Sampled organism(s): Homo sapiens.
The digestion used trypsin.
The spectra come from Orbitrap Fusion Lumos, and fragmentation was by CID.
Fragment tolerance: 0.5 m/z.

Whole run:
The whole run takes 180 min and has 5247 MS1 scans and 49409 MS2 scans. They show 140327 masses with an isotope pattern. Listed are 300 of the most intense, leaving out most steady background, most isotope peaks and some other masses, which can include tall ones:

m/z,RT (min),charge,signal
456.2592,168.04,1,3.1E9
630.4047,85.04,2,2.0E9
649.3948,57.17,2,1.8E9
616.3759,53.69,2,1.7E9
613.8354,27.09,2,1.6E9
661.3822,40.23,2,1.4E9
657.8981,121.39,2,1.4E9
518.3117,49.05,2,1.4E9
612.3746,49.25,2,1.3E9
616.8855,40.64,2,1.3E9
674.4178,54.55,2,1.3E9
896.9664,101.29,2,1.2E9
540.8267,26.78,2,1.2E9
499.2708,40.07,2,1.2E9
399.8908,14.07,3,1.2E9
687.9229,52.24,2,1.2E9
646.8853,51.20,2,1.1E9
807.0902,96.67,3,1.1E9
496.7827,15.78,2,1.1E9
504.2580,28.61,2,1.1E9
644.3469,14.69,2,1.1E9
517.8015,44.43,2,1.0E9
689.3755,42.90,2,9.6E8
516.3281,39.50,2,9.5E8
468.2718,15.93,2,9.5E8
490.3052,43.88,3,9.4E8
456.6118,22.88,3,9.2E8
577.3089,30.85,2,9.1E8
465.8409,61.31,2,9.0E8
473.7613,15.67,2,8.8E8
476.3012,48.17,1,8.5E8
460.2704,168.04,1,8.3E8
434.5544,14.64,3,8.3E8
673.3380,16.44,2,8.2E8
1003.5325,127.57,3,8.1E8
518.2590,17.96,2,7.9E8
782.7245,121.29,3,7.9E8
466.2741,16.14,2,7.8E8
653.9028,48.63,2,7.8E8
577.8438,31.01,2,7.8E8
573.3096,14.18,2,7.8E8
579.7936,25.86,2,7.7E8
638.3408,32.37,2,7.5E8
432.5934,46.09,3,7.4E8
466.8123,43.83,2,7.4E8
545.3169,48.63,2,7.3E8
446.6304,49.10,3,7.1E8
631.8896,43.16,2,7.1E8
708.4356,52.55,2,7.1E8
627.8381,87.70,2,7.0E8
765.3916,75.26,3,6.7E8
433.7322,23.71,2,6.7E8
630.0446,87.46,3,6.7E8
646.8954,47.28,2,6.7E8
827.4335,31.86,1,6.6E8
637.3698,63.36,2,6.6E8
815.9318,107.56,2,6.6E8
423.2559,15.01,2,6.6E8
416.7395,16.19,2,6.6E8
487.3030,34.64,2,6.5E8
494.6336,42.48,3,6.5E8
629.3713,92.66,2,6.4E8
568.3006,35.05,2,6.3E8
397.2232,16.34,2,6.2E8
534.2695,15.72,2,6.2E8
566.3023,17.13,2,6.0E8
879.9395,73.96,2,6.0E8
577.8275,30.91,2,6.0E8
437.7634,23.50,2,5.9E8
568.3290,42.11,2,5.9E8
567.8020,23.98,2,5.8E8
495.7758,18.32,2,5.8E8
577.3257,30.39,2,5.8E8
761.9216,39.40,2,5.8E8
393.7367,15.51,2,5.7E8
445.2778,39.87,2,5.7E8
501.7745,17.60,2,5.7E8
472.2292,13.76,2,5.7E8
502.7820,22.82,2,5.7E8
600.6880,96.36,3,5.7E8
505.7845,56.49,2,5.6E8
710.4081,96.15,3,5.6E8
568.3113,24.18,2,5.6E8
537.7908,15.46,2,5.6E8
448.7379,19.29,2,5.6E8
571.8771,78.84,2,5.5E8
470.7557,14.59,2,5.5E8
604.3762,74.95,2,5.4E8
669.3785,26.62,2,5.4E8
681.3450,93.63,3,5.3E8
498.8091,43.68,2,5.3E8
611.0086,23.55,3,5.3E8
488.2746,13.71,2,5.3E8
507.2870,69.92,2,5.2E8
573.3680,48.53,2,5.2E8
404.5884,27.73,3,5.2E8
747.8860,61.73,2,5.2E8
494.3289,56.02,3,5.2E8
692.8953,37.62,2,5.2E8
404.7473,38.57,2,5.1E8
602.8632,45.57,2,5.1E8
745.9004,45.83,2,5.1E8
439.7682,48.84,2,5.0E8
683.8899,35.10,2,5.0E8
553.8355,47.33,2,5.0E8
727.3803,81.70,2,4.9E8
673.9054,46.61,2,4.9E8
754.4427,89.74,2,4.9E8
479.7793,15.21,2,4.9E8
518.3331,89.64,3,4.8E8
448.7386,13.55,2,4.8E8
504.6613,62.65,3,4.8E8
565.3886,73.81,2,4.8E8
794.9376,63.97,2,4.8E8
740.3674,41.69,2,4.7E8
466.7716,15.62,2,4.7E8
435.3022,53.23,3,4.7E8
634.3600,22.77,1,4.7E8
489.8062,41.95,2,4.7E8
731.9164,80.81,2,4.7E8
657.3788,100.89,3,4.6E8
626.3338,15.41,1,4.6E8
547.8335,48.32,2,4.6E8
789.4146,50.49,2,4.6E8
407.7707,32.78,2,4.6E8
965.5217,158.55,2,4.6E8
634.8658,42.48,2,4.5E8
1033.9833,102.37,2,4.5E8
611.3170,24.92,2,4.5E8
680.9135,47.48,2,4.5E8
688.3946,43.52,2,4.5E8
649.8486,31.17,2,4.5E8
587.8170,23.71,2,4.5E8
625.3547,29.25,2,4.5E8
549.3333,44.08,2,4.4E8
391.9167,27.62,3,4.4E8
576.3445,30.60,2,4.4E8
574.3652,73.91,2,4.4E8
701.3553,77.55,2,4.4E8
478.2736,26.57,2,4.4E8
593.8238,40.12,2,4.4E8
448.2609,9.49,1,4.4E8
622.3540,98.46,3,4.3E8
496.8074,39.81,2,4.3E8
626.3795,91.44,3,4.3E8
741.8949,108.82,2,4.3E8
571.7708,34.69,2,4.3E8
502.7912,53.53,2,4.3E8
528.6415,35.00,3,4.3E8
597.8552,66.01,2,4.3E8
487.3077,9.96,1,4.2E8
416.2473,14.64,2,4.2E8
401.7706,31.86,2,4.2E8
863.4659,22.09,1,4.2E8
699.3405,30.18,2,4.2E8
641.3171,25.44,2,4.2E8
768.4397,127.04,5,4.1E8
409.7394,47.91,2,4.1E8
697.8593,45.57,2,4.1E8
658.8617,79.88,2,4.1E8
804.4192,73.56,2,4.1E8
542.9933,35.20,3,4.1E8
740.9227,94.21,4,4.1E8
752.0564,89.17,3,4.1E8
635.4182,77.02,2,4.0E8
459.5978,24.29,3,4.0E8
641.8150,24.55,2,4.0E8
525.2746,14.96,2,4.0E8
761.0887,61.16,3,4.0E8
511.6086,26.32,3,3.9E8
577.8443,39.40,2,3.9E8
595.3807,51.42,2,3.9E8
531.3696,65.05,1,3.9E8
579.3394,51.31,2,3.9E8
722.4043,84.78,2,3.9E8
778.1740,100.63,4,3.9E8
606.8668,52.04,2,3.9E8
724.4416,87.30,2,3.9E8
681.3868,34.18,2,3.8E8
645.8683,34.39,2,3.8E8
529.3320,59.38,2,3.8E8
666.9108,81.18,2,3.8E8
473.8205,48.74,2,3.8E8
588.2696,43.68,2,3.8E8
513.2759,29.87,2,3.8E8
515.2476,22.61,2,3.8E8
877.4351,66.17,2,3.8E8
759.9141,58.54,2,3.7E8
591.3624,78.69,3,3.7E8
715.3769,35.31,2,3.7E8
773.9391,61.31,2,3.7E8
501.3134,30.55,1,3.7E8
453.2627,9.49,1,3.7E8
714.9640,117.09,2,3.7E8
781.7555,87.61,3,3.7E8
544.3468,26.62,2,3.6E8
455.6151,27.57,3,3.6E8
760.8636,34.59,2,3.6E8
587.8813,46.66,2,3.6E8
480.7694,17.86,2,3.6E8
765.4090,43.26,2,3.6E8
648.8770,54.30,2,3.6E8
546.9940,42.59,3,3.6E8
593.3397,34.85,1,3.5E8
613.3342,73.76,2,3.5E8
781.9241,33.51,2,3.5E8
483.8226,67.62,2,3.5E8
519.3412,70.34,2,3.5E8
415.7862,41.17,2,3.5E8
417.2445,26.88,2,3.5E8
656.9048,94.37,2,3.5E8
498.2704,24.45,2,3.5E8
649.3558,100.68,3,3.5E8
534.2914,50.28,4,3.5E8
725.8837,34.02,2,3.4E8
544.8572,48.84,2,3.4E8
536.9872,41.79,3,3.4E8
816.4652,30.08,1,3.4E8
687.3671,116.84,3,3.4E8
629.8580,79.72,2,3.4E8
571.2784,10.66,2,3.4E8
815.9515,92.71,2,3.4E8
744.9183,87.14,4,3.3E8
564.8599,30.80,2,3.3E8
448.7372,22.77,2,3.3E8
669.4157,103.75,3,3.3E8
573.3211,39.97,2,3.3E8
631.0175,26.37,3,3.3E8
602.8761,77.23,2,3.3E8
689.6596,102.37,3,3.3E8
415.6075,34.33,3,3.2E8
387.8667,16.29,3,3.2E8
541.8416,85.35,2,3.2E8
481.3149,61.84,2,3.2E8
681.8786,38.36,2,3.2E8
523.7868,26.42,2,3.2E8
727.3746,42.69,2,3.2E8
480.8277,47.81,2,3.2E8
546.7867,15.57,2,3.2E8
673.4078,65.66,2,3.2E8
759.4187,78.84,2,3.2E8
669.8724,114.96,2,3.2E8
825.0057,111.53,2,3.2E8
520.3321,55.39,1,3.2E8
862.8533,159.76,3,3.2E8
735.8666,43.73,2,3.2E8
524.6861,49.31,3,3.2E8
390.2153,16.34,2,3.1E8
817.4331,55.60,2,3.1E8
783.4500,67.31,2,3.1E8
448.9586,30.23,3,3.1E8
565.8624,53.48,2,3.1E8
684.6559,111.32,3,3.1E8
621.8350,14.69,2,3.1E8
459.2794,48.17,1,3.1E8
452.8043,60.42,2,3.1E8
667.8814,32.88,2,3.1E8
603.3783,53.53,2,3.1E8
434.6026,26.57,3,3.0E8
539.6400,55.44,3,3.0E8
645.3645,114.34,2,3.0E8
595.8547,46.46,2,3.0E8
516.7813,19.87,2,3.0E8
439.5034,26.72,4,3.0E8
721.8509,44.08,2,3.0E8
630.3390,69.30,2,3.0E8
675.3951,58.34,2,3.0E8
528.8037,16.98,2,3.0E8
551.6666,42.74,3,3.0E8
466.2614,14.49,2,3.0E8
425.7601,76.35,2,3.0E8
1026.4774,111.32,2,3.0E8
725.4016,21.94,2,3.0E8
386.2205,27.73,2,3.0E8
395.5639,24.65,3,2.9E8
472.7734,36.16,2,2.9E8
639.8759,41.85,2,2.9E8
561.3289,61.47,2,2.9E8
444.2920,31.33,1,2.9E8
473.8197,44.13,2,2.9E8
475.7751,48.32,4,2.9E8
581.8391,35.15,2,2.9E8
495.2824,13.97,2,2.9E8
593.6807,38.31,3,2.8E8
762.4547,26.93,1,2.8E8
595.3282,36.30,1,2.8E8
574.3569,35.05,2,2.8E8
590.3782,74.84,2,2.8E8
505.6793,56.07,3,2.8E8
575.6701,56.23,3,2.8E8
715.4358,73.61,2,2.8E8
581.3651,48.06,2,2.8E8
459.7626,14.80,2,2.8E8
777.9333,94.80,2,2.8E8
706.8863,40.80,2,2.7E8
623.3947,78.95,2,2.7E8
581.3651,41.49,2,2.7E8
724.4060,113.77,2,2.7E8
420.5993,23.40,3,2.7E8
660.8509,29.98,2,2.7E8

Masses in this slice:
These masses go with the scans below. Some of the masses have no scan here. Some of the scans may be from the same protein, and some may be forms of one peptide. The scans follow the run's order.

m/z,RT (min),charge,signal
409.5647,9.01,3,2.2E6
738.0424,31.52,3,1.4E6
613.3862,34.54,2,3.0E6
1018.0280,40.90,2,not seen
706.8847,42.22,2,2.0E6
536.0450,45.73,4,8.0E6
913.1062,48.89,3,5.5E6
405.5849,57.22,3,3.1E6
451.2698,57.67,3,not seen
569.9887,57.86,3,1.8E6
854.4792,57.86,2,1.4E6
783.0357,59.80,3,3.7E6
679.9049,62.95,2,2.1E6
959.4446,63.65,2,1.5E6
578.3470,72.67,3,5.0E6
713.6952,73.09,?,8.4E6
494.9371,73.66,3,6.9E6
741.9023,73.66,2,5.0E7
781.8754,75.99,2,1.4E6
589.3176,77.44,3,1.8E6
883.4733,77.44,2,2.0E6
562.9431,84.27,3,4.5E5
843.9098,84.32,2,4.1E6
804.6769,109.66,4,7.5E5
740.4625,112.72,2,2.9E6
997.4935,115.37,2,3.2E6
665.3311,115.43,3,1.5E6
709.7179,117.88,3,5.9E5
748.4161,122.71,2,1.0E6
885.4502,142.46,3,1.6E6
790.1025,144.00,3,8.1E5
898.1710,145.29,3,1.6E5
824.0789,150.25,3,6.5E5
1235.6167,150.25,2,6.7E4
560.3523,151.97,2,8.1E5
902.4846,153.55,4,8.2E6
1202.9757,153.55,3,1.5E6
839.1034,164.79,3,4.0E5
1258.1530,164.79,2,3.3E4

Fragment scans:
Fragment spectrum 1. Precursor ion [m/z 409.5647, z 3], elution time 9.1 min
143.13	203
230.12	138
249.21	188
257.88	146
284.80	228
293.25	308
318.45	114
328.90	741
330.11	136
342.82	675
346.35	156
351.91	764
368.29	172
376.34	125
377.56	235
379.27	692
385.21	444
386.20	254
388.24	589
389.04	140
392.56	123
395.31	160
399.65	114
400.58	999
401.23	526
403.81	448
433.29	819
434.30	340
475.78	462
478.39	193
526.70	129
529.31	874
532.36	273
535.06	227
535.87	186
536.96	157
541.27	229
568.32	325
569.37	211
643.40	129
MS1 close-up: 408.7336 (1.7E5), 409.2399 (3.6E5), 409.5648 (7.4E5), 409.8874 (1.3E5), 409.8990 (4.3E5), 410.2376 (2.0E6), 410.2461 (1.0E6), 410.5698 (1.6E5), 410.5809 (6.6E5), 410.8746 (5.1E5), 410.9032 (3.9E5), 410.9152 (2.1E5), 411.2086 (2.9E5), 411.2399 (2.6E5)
Interpretation: (tmt)-GRESPAAGPR
Confidence: fairly confident
Protein: Bromodomain adjacent to zinc finger domain protein 2A (BAZ2A, Q9UIF9)
Peak annotations: 403.81 parent-H2O+++, 568.32 y6, 284.80 y6++, 478.39 b8++, 526.70 b9++, 392.56 y8++

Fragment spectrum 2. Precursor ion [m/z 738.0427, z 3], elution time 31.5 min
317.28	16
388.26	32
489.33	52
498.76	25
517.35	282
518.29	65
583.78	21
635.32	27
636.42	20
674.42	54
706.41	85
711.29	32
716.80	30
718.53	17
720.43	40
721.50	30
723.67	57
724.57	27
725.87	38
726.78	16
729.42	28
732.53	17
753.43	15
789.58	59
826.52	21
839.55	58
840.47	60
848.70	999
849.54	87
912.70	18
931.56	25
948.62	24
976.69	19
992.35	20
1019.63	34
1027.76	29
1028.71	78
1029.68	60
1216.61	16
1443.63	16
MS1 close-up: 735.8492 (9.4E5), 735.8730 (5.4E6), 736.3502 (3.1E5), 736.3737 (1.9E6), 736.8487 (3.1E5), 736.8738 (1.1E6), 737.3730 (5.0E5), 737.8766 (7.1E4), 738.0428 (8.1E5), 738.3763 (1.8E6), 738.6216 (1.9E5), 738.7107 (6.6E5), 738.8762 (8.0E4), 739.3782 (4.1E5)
Interpretation: (tmt)-SAEPRPELGPGQETGTNSR
Confidence: confident
Protein: Microtubule cross-linking factor 1 (MTCL1, Q9Y4B5)
Peak annotations: 848.70 y16++, 517.35 b3, 518.29 b3 13C, 789.58 b13++, 489.33 a3, 1019.63 b18++, 388.26 b2, 635.32 y6, 498.76 b7++, 948.62 y18++, 583.78 b9++, 317.28 b1, 1216.61 y12

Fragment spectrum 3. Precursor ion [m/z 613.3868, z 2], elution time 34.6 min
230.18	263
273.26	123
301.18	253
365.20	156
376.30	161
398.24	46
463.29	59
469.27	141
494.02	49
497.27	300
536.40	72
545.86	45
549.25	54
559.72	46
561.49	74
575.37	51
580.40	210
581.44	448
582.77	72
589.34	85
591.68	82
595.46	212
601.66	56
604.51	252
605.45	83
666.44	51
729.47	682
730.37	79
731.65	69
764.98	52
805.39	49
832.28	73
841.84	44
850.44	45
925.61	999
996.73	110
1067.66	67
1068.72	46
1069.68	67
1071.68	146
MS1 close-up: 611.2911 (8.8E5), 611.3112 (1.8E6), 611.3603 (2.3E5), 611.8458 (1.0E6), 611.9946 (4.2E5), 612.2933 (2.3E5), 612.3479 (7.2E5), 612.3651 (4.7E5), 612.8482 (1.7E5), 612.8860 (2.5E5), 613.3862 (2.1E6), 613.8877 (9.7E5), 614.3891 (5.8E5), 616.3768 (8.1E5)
Interpretation: (tmt)-APVPAGQK(tmt)
Confidence: confident
Protein: Sulfite oxidase, mitochondrial (SUOX, P51687)
Peak annotations: 925.61 y7, 729.47 y5, 497.27 b3, 301.18 b1, 604.51 parent-H2O++, 376.30 y1, 365.20 y5++, 469.27 a3, 273.26 a1, 730.37 y5 13C, 561.49 y3, 463.29 y7++, 398.24 b2, 850.44 b7

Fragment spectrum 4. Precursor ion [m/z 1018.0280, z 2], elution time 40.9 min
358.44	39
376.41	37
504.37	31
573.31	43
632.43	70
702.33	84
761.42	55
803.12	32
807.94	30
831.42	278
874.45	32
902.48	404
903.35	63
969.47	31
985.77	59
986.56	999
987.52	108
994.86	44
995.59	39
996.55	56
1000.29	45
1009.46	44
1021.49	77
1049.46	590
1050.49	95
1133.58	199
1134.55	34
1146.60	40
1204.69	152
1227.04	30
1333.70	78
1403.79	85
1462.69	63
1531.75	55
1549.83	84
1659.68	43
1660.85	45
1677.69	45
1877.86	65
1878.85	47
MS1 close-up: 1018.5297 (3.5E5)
Interpretation: (tmt)-QQSEEAFPQEQQK(tmt)
Confidence: confident
Protein: D-glucuronyl C5-epimerase (GLCE, O94923)
Peak annotations: 986.56 y6, 1049.46 b7, 902.48 b6, 831.42 b5, 1133.58 y7, 1204.69 y8, 987.52 y6 13C, 1050.49 b7 13C, 1403.79 b10, 1549.83 y11, 702.33 b4, 1333.70 y9, 1021.49 a7, 632.43 y3, 1462.69 y10, 903.35 b6 13C, 761.42 y4, 573.31 b3, 1146.60 b8, 376.41 y1, 1134.55 y7 13C, 874.45 a6, 504.37 y2, 969.47 y6-NH3

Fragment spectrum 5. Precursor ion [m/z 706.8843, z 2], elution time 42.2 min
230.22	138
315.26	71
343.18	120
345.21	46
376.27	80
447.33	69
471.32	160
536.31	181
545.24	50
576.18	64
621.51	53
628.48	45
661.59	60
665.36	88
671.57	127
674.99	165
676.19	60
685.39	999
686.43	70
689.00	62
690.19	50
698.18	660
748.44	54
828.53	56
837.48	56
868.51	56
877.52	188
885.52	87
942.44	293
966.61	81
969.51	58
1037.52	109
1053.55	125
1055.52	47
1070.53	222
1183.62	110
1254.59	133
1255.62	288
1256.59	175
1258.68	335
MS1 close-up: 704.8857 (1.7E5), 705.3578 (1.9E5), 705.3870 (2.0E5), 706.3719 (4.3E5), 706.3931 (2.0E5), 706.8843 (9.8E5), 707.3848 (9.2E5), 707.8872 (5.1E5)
Interpretation: (tmt)-LQGGYEC(cam)K(tmt)
Confidence: confident
Protein: Zinc fingers and homeoboxes protein 2 (ZHX2, Q9Y6X8)
Peak annotations: 698.18 parent-H2O++, 942.44 y6, 1070.53 y7, 877.52 b6, 536.31 y2, 471.32 b2, 1053.55 y7-NH3, 343.18 b1, 1037.52 b7, 665.36 y3, 885.52 y5, 376.27 y1, 315.26 a1, 828.53 y4, 868.51 y5-NH3, 748.44 b5

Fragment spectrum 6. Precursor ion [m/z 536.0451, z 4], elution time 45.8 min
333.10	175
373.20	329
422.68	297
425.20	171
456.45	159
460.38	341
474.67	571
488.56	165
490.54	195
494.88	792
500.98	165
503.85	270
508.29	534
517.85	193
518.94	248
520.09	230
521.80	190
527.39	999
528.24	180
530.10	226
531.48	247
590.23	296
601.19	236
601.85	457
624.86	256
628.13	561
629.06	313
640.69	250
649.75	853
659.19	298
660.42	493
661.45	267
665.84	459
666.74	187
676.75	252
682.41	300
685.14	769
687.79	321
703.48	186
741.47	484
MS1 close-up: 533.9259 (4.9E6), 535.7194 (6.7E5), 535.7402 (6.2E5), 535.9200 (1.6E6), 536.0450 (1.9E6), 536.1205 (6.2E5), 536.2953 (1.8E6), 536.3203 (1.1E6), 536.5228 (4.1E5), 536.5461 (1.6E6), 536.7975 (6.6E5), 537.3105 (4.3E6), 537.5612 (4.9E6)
Interpretation: (tmt)-TEAELAK(tmt)EEQEHLR
Confidence: confident
Protein: Nucleolar protein 14 (NOP14, P78316)
Peak annotations: 649.75 y8++, 494.88 y10+++, 685.14 y9++, 660.42 b4, 741.47 y10++, 665.84 b8++, 601.85 b7++, 460.38 b2, 682.41 y5, 661.45 b4 13C, 531.48 b3, 425.20 y3

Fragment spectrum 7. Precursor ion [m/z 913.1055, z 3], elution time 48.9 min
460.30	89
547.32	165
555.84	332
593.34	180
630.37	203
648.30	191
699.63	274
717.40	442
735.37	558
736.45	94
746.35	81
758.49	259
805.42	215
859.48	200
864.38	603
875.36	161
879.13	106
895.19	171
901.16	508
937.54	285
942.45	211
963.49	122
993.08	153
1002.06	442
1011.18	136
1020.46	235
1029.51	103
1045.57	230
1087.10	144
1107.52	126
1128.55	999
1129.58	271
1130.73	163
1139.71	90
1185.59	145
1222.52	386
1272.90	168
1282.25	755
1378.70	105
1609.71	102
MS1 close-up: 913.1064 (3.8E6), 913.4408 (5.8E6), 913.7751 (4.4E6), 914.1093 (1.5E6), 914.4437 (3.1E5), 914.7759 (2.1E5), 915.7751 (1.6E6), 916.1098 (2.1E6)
Interpretation: (tmt)-SANQSPQSVGSSGVDSGVESTSDGLR
Confidence: confident
Protein: Phosphatidate phosphatase LPIN1 (LPIN1, Q14693)
Peak annotations: 1128.55 b9, 1282.25 b25++, 864.38 y8, 735.37 y7, 717.40 b5, 1002.06 b19++, 1222.52 y12, 937.54 b18++, 1129.58 b9 13C, 758.49 b14++, 1020.46 y10, 1045.57 b20++ or y22-H2O++, 805.42 y17++, 942.45 b7, 630.37 b4, 859.48 b16++, 648.30 y6, 593.34 b10++, 547.32 y5, 993.08 b19-H2O++, 1185.59 b10, 1087.10 b21-H2O++, 1011.18 y21++, 1107.52 y11, 963.49 y9, 879.13 b17-H2O++, 1378.70 y14, 1029.51 b8, 1609.71 y17, 736.45 y7 13C, 1139.71 b22++, 460.30 y4

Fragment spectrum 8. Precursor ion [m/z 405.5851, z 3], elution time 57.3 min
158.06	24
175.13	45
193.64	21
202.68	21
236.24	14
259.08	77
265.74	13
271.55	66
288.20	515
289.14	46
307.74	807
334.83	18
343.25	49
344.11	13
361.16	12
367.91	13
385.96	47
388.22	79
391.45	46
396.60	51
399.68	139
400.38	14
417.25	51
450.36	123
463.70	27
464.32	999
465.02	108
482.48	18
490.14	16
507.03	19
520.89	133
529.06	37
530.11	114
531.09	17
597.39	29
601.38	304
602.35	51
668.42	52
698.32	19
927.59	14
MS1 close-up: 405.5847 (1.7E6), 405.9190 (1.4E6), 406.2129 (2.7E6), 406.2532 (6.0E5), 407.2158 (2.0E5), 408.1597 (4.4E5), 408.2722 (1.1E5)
Interpretation: (tmt)-RLDALELR
Confidence: confident
Protein: MICAL-like protein 2 (MICALL2, Q8IY33)
Peak annotations: 464.32 b6++, 307.74 b3++, 288.20 y2, 601.38 y5, 520.89 b7++, 668.42 b4-NH3, 417.25 y3, 602.35 y5 13C, 343.25 b4++, 175.13 y1, 597.39 b3-NH3, 158.06 y1-NH3, 193.64 b1++, 927.59 b6

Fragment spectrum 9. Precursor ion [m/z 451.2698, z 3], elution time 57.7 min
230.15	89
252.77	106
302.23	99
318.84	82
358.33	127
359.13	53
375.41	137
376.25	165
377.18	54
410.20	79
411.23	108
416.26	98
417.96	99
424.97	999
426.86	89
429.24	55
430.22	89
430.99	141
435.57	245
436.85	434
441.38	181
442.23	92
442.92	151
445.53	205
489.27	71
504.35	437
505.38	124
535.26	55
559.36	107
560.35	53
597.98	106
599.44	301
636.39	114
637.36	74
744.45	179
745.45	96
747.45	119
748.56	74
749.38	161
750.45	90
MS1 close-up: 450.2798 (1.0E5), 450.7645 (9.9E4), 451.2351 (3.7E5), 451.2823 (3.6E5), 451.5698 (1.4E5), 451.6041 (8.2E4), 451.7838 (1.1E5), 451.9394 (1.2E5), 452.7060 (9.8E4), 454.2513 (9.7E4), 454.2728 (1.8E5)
Interpretation: (tmt)-DYQLVQK(tmt)
Confidence: fairly confident
Protein: Zinc finger ZZ-type and EF-hand domain-containing protein 1 (ZZEF1, O43149)
Peak annotations: 424.97 b5++, 504.35 y2, 445.53 parent-H2O+++, 376.25 y1, 749.38 b4, 375.41 b4++, 505.38 y2 13C, 636.39 b3, 252.77 y2++, 302.23 y3++, 750.45 b4 13C, 377.18 y1 13C

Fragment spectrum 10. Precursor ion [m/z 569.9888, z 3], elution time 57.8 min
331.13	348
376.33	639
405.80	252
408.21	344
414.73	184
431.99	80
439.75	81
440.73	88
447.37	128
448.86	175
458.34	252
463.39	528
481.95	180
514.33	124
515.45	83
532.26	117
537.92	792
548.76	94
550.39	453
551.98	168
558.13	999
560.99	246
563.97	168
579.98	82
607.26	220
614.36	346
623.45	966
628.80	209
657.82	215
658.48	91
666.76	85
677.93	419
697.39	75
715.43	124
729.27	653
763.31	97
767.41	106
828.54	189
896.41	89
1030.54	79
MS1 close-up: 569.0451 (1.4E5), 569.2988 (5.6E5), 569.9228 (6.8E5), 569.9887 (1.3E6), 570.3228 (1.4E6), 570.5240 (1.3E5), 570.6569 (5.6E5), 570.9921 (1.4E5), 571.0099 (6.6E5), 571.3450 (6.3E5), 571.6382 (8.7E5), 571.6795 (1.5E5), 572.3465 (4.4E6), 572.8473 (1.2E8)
Interpretation: (tmt)-SSPLTLSDQSSK(tmt)
Confidence: confident
Protein: Long-chain-fatty-acid--CoA ligase 4 (ACSL4, O60488)
Peak annotations: 623.45 b10++, 376.33 y1, 463.39 y2, 550.39 y3, 614.36 b4, 405.80 b6-H2O++, 458.34 b7++, 828.54 b6, 414.73 b6++, 715.43 b5, 440.73 y6++, 666.76 b11++, 579.98 b9++, 1030.54 b8, 697.39 b5-H2O

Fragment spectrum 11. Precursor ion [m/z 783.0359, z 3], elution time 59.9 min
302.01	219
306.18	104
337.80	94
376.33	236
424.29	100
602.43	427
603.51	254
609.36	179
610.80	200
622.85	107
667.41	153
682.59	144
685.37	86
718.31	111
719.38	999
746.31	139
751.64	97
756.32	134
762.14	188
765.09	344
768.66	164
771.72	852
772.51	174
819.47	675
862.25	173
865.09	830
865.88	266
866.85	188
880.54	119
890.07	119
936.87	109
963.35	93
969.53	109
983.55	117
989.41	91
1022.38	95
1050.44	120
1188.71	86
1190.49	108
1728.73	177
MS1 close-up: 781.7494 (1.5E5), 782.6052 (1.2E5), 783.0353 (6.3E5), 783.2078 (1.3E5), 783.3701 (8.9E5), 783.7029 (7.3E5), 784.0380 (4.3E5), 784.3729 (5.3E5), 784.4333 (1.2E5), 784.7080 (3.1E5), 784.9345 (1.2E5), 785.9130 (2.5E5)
Interpretation: none found

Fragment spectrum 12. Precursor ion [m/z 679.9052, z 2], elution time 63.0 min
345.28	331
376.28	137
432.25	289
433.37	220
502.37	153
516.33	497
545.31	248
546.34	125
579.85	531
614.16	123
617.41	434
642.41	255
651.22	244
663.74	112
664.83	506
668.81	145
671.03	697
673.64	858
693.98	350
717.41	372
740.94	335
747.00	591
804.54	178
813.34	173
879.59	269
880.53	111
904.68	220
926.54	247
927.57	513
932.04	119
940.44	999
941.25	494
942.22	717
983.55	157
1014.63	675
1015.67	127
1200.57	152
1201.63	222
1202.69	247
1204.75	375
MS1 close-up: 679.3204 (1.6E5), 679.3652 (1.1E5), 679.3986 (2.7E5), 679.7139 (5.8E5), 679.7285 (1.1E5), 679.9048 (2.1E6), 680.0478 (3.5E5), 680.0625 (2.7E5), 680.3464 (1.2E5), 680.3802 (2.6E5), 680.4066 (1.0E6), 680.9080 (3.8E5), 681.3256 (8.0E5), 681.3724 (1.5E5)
Interpretation: (tmt)-DSPIGNLGK(tmt)
Confidence: confident
Protein: Microtubule cross-linking factor 1 (MTCL1, Q9Y4B5)
Peak annotations: 671.03 parent-H2O++, 1014.63 y8, 927.57 y7, 717.41 y5, 345.28 b1, 432.25 b2, 642.41 b4, 926.54 b7, 433.37 y2, 813.34 b6, 983.55 b8, 376.28 y1, 1015.67 y8 13C

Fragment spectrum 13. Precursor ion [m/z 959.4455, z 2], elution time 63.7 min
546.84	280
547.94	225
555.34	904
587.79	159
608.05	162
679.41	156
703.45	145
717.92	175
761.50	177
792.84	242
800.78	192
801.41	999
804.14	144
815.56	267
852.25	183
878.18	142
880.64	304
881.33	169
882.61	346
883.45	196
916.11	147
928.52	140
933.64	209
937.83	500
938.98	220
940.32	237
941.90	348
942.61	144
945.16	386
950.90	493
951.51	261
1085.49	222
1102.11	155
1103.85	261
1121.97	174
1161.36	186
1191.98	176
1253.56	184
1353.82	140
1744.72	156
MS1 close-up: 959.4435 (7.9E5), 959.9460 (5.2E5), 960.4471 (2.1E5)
Interpretation: not identified

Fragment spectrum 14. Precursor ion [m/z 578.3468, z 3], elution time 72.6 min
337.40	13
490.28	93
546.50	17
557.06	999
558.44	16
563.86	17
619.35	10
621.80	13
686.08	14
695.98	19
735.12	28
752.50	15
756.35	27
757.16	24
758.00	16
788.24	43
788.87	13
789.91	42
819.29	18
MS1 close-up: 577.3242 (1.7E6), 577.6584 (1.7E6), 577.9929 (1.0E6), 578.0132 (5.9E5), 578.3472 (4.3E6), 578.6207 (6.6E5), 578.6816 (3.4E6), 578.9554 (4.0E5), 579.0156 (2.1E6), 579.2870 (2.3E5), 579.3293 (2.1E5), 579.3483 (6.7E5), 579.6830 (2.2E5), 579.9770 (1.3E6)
Interpretation: no reliable match

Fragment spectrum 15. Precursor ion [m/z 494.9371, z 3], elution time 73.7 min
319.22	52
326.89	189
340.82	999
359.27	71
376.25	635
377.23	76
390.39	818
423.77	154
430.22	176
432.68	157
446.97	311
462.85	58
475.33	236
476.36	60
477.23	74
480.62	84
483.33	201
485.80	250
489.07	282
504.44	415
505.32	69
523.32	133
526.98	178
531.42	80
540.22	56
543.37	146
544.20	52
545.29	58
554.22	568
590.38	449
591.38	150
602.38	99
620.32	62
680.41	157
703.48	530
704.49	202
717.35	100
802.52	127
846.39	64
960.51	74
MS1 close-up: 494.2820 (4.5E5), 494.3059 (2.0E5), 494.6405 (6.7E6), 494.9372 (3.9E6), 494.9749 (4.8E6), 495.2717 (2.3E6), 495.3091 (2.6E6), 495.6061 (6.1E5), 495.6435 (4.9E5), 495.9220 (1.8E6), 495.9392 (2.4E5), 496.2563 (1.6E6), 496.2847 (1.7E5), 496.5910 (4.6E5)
Interpretation: (tmt)-GPFADENFK(tmt)
Confidence: confident
Protein: Peptidyl-prolyl cis-trans isomerase H (PPIH, O43447)
Peak annotations: 376.25 y1, 554.22 b8++, 489.07 parent-H2O+++, 423.77 b6++, 523.32 y2, 717.35 b5, 602.38 b4, 480.62 b7++, 531.42 b3, 377.23 y1 13C, 960.51 b7, 477.23 y6++, 846.39 b6, 620.32 y3-NH3, 545.29 b8-H2O++, 319.22 y3++

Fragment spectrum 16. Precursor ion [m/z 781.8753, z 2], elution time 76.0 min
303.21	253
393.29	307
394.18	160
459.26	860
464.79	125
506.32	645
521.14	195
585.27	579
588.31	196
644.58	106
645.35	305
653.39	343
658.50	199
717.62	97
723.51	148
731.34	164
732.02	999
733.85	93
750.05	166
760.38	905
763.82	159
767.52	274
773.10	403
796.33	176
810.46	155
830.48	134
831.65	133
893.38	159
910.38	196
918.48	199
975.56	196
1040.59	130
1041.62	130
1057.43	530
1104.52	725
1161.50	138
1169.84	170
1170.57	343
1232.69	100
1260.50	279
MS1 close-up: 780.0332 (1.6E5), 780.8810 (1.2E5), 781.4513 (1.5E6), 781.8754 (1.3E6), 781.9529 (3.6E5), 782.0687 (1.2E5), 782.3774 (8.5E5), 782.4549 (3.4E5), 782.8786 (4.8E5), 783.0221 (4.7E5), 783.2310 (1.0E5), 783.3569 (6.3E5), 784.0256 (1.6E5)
Interpretation: (tmt)-YLFNC(triox)GEGVQR
Confidence: fairly confident
Protein: Zinc phosphodiesterase ELAC protein 2 (ELAC2, Q9BQ52)
Peak annotations: 459.26 y4, 1104.52 b7, 506.32 b2, 1057.43 y9, 773.10 parent-H2O++, 653.39 b3, 1170.57 y10, 393.29 b1, 645.35 y6, 1260.50 b9, 767.52 b4, 303.21 y2, 918.48 b5, 975.56 b6, 588.31 y5, 910.38 y8, 796.33 y7, 893.38 y8-NH3, 1161.50 b8

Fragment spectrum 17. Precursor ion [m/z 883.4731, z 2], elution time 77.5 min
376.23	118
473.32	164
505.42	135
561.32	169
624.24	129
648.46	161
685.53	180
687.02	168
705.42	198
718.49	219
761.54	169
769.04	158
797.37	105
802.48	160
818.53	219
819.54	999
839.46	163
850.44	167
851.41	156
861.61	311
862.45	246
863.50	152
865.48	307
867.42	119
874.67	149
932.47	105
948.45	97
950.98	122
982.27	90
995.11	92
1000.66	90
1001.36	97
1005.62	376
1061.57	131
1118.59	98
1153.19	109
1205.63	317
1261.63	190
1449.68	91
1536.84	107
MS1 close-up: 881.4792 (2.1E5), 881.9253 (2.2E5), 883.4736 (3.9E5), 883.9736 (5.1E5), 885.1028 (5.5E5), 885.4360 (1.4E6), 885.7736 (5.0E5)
Interpretation: (tmt)-SLMSLGNEAEEK(tmt)
Confidence: confident
Protein: Zinc finger ZZ-type and EF-hand domain-containing protein 1 (ZZEF1, O43149)
Peak annotations: 1005.62 y7, 1205.63 y9, 818.53 b6, 705.42 y4, 1261.63 b10, 761.54 b5, 561.32 b3, 648.46 b4, 874.67 parent-H2O++, 505.42 y2, 1061.57 b8, 376.23 y1, 932.47 b7, 1118.59 y8, 948.45 y6, 1449.68 y11

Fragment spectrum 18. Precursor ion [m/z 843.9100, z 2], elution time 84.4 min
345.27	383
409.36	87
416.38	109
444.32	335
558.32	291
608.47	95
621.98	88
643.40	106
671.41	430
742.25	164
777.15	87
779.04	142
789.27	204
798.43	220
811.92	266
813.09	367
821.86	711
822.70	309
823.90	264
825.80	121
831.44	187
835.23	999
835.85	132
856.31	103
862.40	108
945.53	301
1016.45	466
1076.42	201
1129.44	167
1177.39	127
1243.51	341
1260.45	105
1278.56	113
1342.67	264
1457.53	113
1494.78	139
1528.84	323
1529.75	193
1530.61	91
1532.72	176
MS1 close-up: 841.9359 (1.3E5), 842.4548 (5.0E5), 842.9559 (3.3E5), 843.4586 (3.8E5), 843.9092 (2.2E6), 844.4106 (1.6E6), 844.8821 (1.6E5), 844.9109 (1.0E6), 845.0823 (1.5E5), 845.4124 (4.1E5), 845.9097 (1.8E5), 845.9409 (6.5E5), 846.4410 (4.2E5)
Interpretation: (tmt)-DVNIC(cam)NMTTSFR
Confidence: confident
Protein: MICAL-like protein 2 (MICALL2, Q8IY33)
Peak annotations: 835.23 parent-H2O++, 1016.45 y8, 671.41 b4, 345.27 b1, 1243.51 y10, 444.32 b2, 945.53 b6, 558.32 b3, 1342.67 y11, 1076.42 b7, 831.44 b5, 1129.44 y9, 742.25 y6, 1494.78 b11-H2O, 1278.56 b9, 416.38 a2, 643.40 a4, 856.31 y7, 409.36 y3

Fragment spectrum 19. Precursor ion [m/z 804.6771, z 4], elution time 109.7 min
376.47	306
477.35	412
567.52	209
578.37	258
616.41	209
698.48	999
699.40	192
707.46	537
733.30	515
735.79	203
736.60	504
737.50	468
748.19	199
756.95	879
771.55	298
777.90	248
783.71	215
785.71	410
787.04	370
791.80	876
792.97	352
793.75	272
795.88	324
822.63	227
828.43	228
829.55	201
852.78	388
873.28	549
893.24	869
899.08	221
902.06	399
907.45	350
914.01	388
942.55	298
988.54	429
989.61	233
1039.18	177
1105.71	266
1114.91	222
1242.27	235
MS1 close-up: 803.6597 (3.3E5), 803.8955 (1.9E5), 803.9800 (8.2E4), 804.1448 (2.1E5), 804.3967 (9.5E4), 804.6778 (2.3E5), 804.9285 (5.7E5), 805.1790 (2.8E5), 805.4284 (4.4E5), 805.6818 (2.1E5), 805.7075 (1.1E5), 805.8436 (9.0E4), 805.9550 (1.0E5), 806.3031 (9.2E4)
Interpretation: (tmt)-TTPSATSLPQTVVMTS(ph)PVTLTSQTTK(tmt)
Confidence: leaning
Not ruled out: (tmt)-TTPSATSLPQTVVMTSPVTLTS(ph)QTTK(tmt) - doubtful; (tmt)-TTPSATSLPQTVVMTSPVTLT(ph)SQTTK(tmt) - doubtful
Protein: Cyclic AMP-dependent transcription factor ATF-1 (ATF1, P18846), if the peptide is right
Peak annotations, assuming the first: 756.95 b13++, 873.28 b15++, 736.60 y11++, 988.54 b8, 477.35 y2, 902.06 y14++, 852.78 y13++, 787.04 y12++, 907.45 b16-H3PO4++, 376.47 y1, 942.55 y15-H2O++, 578.37 y3, 989.61 b8 13C, 822.63 b14++, 1114.91 y18++, 616.41 b4, 748.19 b13-H2O++

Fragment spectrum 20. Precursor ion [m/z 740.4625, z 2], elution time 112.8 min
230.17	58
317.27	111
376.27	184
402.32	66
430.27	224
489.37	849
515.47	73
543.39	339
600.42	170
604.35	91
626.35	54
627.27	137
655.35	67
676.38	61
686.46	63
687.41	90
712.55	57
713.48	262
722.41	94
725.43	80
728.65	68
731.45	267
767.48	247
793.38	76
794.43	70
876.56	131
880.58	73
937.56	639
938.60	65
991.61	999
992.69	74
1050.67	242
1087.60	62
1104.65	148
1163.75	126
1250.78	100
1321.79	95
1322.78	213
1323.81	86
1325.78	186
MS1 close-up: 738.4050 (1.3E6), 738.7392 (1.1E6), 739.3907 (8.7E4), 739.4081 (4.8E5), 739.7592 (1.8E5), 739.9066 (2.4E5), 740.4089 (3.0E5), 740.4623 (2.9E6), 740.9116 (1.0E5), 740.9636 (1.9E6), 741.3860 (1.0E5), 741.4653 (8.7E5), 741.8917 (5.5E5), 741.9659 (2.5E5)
Interpretation: (tmt)-SLIGLYDLK(tmt)
Confidence: confident
Protein: D-glucuronyl C5-epimerase (GLCE, O94923)
Peak annotations: 991.61 b7, 489.37 y2, 937.56 y6, 543.39 b3, 731.45 parent-H2O++, 713.48 b5, 767.48 y4, 1050.67 y7, 430.27 b2, 376.27 y1, 600.42 b4, 1104.65 b8, 876.56 b6, 1163.75 y8, 317.27 b1, 604.35 y3, 992.69 b7 13C, 515.47 a3, 880.58 y5, 402.32 a2, 938.60 y6 13C, 1087.60 b8-NH3

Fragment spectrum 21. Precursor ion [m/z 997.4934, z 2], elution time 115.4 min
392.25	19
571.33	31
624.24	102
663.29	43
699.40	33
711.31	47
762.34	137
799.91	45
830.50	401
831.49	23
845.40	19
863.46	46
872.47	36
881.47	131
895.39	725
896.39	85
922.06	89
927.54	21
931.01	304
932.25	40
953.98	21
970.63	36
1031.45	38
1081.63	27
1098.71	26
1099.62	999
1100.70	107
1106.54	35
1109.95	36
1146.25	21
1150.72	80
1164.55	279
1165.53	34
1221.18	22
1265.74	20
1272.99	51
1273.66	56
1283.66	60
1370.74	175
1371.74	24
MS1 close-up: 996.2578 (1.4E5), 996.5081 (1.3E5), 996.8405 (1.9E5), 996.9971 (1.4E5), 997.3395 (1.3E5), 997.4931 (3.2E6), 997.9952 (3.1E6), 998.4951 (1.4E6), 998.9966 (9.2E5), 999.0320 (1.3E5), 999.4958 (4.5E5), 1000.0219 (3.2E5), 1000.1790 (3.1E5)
Interpretation: (tmt)-ILDQMPATPSSPMYVD
Confidence: fairly confident
Protein: Dual specificity mitogen-activated protein kinase kinase 4 (MAP2K4, P45985)
Peak annotations: 1099.62 b8, 895.39 y8, 830.50 b5, 1164.55 y11, 1370.74 b11, 1100.70 b8 13C, 624.24 y5, 896.39 y8 13C, 1283.66 b10, 711.31 y6, 970.63 a7, 1165.53 y11 13C, 699.40 b4, 571.33 b3, 1081.63 b8-H2O, 1371.74 b11 13C, 831.49 b5 13C, 927.54 b6, 1265.74 b10-H2O

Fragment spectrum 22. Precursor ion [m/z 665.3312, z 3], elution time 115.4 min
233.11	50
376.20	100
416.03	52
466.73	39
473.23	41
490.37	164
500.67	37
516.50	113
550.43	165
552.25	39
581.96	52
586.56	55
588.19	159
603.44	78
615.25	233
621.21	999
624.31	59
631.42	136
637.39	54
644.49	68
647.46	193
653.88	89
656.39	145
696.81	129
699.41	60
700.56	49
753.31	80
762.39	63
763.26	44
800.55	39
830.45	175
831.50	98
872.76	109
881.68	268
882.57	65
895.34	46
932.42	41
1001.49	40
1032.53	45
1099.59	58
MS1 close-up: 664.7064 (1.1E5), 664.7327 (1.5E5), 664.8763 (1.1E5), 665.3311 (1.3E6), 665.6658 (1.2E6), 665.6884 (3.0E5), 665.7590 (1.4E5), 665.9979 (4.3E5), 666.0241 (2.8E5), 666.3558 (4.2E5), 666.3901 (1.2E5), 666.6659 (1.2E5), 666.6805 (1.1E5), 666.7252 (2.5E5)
Same neutral mass as scan 21, in a different charge state and at about the same time. The peaks in common include that scan's b4, b5, b8, y5 and y8.
Interpretation: (tmt)-ILDQMPATPSSPMYVD
Confidence: fairly confident
Protein: Dual specificity mitogen-activated protein kinase kinase 4 (MAP2K4, P45985)
Peak annotations: 621.21 b15+++, 881.68 b14++, 830.45 b5, 550.43 b8++, 872.76 b14-H2O++, 831.50 b5 13C, 699.41 b4, 624.31 y5, 1099.59 b8, 233.11 y2, 895.34 y8

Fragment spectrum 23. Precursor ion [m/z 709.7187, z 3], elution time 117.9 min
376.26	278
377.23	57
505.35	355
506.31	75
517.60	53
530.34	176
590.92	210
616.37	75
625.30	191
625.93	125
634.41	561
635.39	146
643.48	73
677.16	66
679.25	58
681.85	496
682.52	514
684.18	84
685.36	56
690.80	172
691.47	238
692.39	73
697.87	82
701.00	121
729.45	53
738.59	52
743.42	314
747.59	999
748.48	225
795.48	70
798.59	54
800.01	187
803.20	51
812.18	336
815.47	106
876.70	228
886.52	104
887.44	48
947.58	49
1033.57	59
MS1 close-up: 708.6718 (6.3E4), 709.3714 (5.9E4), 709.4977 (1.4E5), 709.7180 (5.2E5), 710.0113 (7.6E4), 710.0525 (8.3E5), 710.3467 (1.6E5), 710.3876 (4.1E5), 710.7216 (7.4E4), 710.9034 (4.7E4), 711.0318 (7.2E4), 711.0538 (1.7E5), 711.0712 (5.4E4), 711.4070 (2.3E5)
Interpretation: (tmt)-QGADTLAFM(ox)SLLEEK(tmt)
Confidence: confident
Protein: Metaxin-1 (MTX1, Q13505)
Peak annotations: 747.59 b12++ or y4, 634.41 y3, 681.85 b11-H2O++, 505.35 y2, 812.18 b13++, 376.26 y1, 876.70 b14++ or y14-H2O++, 590.92 b9++, 625.30 b10-H2O++, 690.80 b11++, 635.39 y3 13C, 815.47 b6, 886.52 b7, 616.37 y3-H2O, 506.31 y2 13C, 1033.57 b8, 377.23 y1 13C, 729.45 y4-H2O, 738.59 b12-H2O++, 947.58 y6, 887.44 b7 13C

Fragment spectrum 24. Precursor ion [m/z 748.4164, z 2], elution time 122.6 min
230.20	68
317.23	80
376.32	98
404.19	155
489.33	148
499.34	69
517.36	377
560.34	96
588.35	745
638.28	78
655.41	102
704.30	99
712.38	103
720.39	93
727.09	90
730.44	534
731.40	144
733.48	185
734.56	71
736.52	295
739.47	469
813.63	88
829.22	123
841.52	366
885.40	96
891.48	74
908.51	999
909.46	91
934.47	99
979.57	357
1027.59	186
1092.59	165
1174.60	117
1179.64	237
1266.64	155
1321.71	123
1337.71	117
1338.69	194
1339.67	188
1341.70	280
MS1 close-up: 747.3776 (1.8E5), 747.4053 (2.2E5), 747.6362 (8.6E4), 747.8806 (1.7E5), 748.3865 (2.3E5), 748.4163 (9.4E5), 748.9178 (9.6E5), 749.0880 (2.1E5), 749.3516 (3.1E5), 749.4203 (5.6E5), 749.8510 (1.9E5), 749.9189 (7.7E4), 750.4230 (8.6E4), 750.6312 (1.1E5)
Interpretation: (tmt)-SSLAPGVWFFR
Confidence: confident
Protein: Glucose-6-phosphate exchanger SLC37A2 (SLC37A2, Q8TED4)
Peak annotations: 908.51 y7, 588.35 b4, 739.47 parent-H2O++, 517.36 b3, 841.52 b7, 979.57 y8, 1179.64 y10, 1027.59 b8, 1092.59 y9, 404.19 b2, 489.33 a3, 1321.71 b10, 1174.60 b9, 655.41 y4, 376.32 a2, 560.34 a4, 909.46 y7 13C, 317.23 b1, 638.28 y4-NH3, 891.48 y7-NH3, 499.34 b3-H2O

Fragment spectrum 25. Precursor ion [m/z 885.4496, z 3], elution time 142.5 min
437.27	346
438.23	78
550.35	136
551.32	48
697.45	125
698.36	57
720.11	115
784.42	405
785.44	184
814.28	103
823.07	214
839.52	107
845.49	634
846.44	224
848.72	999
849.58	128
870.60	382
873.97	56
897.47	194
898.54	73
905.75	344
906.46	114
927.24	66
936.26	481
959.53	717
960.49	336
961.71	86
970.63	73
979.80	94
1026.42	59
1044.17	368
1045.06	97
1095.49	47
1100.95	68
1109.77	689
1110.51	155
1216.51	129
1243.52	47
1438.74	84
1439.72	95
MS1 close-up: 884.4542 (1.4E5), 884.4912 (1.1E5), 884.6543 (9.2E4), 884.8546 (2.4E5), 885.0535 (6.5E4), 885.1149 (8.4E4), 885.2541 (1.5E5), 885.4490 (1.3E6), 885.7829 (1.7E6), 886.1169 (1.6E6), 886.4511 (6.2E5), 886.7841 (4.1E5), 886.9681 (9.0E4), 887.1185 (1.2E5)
Interpretation: (tmt)-ATENTVNPC(cam)PDDTLISFLPLAH
Confidence: fairly confident
Protein: Long-chain-fatty-acid--CoA ligase 1 (ACSL1, P33121)
Peak annotations: 848.72 y15++, 959.53 b7, 1109.77 b18++, 845.49 b6, 936.26 b15++, 784.42 y7, 870.60 b14-H2O++, 1044.17 b17-H2O++, 437.27 y4, 905.75 y16++, 960.49 b7 13C, 846.44 b6 13C, 823.07 b13++, 897.47 y8, 785.44 y7 13C, 550.35 y5, 1216.51 b9, 697.45 y6, 720.11 y13++, 839.52 y15-H2O++, 979.80 b16++, 1438.74 y13, 438.23 y4 13C, 970.63 b16-H2O++, 898.54 y8 13C, 927.24 b15-H2O++, 698.36 y6 13C, 551.32 y5 13C

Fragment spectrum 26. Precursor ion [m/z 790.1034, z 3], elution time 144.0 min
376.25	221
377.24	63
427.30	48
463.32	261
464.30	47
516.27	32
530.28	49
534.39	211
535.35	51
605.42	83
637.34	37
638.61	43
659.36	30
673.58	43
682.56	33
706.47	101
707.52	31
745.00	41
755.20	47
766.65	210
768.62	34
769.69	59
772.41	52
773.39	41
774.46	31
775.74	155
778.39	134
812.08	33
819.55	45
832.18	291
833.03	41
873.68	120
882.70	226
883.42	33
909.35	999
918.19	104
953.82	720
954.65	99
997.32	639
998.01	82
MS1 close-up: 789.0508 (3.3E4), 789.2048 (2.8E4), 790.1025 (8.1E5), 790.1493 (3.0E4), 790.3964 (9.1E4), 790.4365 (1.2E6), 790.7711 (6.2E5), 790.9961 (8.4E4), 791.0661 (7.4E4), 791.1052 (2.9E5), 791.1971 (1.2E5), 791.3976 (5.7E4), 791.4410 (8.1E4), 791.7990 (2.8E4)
Interpretation: (tmt)-FPYPTQAELSWLTAASK(tmt)
Confidence: fairly confident
Protein: Zinc fingers and homeoboxes protein 2 (ZHX2, Q9Y6X8)
Peak annotations: 909.35 b14-H2O++, 953.82 b15++, 997.32 b16++, 832.18 b12++, 463.32 y2, 882.70 b13++, 376.25 y1, 534.39 y3, 766.65 b11-H2O++, 775.74 b11++, 873.68 b13-H2O++, 918.19 b14++, 706.47 y5, 605.42 y4, 535.35 y3 13C, 464.30 y2 13C, 819.55 y6, 637.34 b3, 682.56 b10++, 516.27 y3-H2O, 707.52 y5 13C

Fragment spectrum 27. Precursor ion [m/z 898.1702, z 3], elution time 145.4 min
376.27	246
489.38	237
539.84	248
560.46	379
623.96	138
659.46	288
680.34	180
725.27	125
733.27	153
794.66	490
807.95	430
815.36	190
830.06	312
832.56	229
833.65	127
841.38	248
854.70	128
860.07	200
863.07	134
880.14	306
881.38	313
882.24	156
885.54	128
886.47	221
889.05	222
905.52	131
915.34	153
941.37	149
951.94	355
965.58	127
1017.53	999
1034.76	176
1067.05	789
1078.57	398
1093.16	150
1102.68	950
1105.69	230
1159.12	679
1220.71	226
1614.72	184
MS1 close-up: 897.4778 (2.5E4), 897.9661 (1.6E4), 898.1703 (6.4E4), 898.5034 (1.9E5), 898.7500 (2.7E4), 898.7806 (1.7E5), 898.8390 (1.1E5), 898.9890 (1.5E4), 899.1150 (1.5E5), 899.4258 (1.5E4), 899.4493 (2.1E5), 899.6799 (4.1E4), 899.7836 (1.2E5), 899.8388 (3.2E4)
Interpretation: (tmt)-VAEEHLGIPALLDAEDMVALK(tmt)
Confidence: confident
Protein: MICAL-like protein 2 (MICALL2, Q8IY33)
Peak annotations: 1017.53 b17++, 1102.68 b19++, 1067.05 b18++, 1159.12 b20++, 794.66 b13++, 807.95 y13++, 1078.57 b8, 560.46 y3, 951.94 b16++, 830.06 b14++, 659.46 y4, 539.84 b8++, 376.27 y1, 489.38 y2, 1105.69 y8, 1220.71 y9, 1614.72 y13, 680.34 b11++, 1034.76 y7, 623.96 b10++, 905.52 y6, 885.54 b15-H2O++, 965.58 b7

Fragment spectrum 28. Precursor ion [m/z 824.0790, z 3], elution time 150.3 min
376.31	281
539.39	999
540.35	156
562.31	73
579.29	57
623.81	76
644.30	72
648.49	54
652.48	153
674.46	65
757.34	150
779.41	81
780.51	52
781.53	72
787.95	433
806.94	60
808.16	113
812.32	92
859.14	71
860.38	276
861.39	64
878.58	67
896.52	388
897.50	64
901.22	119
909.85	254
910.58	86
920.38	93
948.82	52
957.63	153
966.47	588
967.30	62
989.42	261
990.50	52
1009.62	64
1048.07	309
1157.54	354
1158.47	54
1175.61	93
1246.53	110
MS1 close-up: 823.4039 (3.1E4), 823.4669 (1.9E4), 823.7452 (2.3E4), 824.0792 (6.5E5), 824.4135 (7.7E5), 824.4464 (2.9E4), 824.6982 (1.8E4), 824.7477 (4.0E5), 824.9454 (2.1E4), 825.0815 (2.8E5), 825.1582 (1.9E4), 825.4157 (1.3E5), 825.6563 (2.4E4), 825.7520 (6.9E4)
Interpretation: (tmt)-FNAC(triox)FESVATNIDEIYK(tmt)
Confidence: fairly confident
Protein: Structural maintenance of chromosomes protein 1A (SMC1A, Q14683)
Peak annotations: 539.39 y2, 966.47 b15++, 787.95 b12++, 896.52 y5, 1157.54 b8-H2O, 376.31 y1, 860.38 b5, 989.42 b6, 909.85 b14++, 540.35 y2 13C, 652.48 y3, 957.63 b15-H2O++, 901.22 b14-H2O++, 1246.53 b9, 1175.61 b8, 623.81 b9++, 562.31 b3, 781.53 y4, 878.58 y5-H2O, 674.46 b10++, 897.50 y5 13C, 861.39 b5 13C, 1009.62 y6, 579.29 b8-H2O++, 1158.47 b8-H2O 13C, 648.49 y9++

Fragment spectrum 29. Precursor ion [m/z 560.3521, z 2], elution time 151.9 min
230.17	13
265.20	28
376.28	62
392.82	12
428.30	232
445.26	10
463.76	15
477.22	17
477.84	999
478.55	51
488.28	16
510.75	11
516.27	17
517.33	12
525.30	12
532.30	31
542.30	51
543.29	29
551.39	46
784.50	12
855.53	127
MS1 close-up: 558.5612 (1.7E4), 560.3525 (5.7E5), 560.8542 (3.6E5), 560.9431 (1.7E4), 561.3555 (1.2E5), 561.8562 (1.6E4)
Interpretation: (tmt)-VLGTLAAVF
Confidence: leaning
Protein: Zinc phosphodiesterase ELAC protein 2 (ELAC2, Q9BQ52), if the peptide is right
Peak annotations: 855.53 b7, 551.39 parent-H2O++, 265.20 y2, 784.50 b6

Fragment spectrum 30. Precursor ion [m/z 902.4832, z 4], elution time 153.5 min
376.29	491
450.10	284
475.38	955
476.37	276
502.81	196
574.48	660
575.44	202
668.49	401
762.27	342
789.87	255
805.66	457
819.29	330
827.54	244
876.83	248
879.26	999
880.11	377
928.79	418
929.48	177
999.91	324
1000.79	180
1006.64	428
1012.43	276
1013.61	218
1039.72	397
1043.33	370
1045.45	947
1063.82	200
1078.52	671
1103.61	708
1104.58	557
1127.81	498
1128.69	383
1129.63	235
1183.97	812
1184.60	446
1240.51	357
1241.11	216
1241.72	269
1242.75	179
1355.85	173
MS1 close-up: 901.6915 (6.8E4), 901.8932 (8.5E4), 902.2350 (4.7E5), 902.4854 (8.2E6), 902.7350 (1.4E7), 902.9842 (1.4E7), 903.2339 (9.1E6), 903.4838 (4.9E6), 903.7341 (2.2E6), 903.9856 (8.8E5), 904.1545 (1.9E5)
Interpretation: (tmt)-DAFLEQAVSYQQFVDNPAIIDDPNLVVK(tmt)
Confidence: confident
Protein: Phosphatidate phosphatase LPIN1 (LPIN1, Q14693)
Peak annotations: 475.38 y2, 1183.97 b19++, 1103.61 b8, 574.48 y3, 1104.58 b8 13C, 1127.81 y18++, 376.29 y1, 928.79 b14++, 1128.69 y8, 1043.33 b16++, 1240.51 b20++, 999.91 y16++, 450.10 y6++, 476.37 y2 13C, 1241.72 y9, 876.83 y14++, 1129.63 y8 13C, 1013.61 y7, 575.44 y3 13C, 1063.82 y17++, 502.81 b7++, 1242.75 y9 13C

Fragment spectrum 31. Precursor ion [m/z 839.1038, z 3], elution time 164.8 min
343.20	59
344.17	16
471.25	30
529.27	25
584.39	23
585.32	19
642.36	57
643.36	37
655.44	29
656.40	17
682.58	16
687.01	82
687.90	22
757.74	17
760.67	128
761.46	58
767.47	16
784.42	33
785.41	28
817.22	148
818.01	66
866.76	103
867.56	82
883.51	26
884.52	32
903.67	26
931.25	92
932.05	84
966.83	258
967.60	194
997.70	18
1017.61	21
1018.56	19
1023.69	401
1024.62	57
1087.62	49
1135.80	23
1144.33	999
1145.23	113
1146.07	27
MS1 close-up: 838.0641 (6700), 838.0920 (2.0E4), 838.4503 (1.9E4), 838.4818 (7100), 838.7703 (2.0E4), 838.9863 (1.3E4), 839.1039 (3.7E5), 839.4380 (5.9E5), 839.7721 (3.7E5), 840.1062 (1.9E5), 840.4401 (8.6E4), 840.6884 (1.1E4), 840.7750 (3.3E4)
Interpretation: (tmt)-DAIITC(cam)NPEEFIVEALQLPN
Confidence: fairly confident
Protein: Zinc phosphodiesterase ELAC protein 2 (ELAC2, Q9BQ52)
Peak annotations: 966.83 b15++, 817.22 b12++, 760.67 b11++, 866.76 b13++, 931.25 b14++, 687.01 b10++, 343.20 y3, 642.36 b4, 784.42 y7, 471.25 y4, 655.44 y6, 883.51 y8, 529.27 b3, 584.39 y5, 1017.61 b7

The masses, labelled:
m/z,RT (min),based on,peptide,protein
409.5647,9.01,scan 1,(tmt)-GRESPAAGPR,BAZ2A
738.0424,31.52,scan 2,(tmt)-SAEPRPELGPGQETGTNSR,MTCL1
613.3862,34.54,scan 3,(tmt)-APVPAGQK(tmt),SUOX
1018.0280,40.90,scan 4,(tmt)-QQSEEAFPQEQQK(tmt),GLCE
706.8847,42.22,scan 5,(tmt)-LQGGYEC(cam)K(tmt),ZHX2
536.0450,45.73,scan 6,(tmt)-TEAELAK(tmt)EEQEHLR,NOP14
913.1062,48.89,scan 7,(tmt)-SANQSPQSVGSSGVDSGVESTSDGLR,LPIN1
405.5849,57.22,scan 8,(tmt)-RLDALELR,MICALL2
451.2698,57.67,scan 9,(tmt)-DYQLVQK(tmt),ZZEF1
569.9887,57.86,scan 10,(tmt)-SSPLTLSDQSSK(tmt),ACSL4
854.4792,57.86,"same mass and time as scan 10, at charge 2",(tmt)-SSPLTLSDQSSK(tmt),ACSL4
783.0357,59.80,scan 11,unlabelled,-
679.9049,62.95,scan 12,(tmt)-DSPIGNLGK(tmt),MTCL1
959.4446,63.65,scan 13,unlabelled,-
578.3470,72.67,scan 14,unlabelled,-
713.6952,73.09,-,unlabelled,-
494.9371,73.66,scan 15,(tmt)-GPFADENFK(tmt),PPIH
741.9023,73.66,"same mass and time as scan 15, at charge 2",(tmt)-GPFADENFK(tmt),PPIH
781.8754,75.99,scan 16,(tmt)-YLFNC(triox)GEGVQR,ELAC2
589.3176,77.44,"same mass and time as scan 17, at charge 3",(tmt)-SLMSLGNEAEEK(tmt),ZZEF1
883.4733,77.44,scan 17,(tmt)-SLMSLGNEAEEK(tmt),ZZEF1
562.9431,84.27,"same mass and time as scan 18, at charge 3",(tmt)-DVNIC(cam)NMTTSFR,MICALL2
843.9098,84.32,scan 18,(tmt)-DVNIC(cam)NMTTSFR,MICALL2
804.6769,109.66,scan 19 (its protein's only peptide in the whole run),(tmt)-TTPSATSLPQTVVMTS(ph)PVTLTSQTTK(tmt) (uncertain),"ATF1, if the peptide is right (rests on one peptide)"
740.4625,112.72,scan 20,(tmt)-SLIGLYDLK(tmt),GLCE
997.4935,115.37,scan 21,(tmt)-ILDQMPATPSSPMYVD,MAP2K4
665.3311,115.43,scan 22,(tmt)-ILDQMPATPSSPMYVD,MAP2K4
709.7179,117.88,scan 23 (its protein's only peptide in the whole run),(tmt)-QGADTLAFM(ox)SLLEEK(tmt),MTX1 (rests on one peptide)
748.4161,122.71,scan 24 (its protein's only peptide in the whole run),(tmt)-SSLAPGVWFFR,SLC37A2 (rests on one peptide)
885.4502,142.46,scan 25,(tmt)-ATENTVNPC(cam)PDDTLISFLPLAH,ACSL1
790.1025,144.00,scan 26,(tmt)-FPYPTQAELSWLTAASK(tmt),ZHX2
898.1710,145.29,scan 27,(tmt)-VAEEHLGIPALLDAEDMVALK(tmt),MICALL2
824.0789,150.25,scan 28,(tmt)-FNAC(triox)FESVATNIDEIYK(tmt),SMC1A
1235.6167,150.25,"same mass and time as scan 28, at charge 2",(tmt)-FNAC(triox)FESVATNIDEIYK(tmt),SMC1A
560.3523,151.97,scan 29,(tmt)-VLGTLAAVF (uncertain),"ELAC2, if the peptide is right"
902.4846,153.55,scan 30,(tmt)-DAFLEQAVSYQQFVDNPAIIDDPNLVVK(tmt),LPIN1
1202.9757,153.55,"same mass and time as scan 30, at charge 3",(tmt)-DAFLEQAVSYQQFVDNPAIIDDPNLVVK(tmt),LPIN1
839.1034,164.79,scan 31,(tmt)-DAIITC(cam)NPEEFIVEALQLPN,ELAC2
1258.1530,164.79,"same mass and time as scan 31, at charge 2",(tmt)-DAIITC(cam)NPEEFIVEALQLPN,ELAC2

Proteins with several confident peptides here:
- Scans 2 and 12: 2 peptides of Microtubule cross-linking factor 1 (MTCL1, Q9Y4B5). These scans cover residues 922-930 and 1791-1809 of its 1905 residues.
- Scans 4 and 20: 2 peptides of D-glucuronyl C5-epimerase (GLCE, O94923). These scans cover residues 71-83 and 515-523 of its 617 residues.
- Scans 5 and 26: 2 peptides of Zinc fingers and homeoboxes protein 2 (ZHX2, Q9Y6X8). These scans cover residues 74-81 and 284-300 of its 837 residues.
- Scans 7 and 30: 2 peptides of Phosphatidate phosphatase LPIN1 (LPIN1, Q14693). These scans cover residues 434-459 and 481-508 of its 890 residues.
- Scans 8, 18 and 27: 3 peptides of MICAL-like protein 2 (MICALL2, Q8IY33). These scans cover residues 20-31, 68-88 and 750-757 of its 904 residues.
- Scans 9 and 17: 2 peptides of Zinc finger ZZ-type and EF-hand domain-containing protein 1 (ZZEF1, O43149). These scans cover residues 1392-1403 and 2300-2306 of its 2961 residues.
- Scans 16 and 31: 2 peptides of Zinc phosphodiesterase ELAC protein 2 (ELAC2, Q9BQ52). These scans cover residues 83-93 and 436-455 of its 826 residues. Scan 29 may belong here too.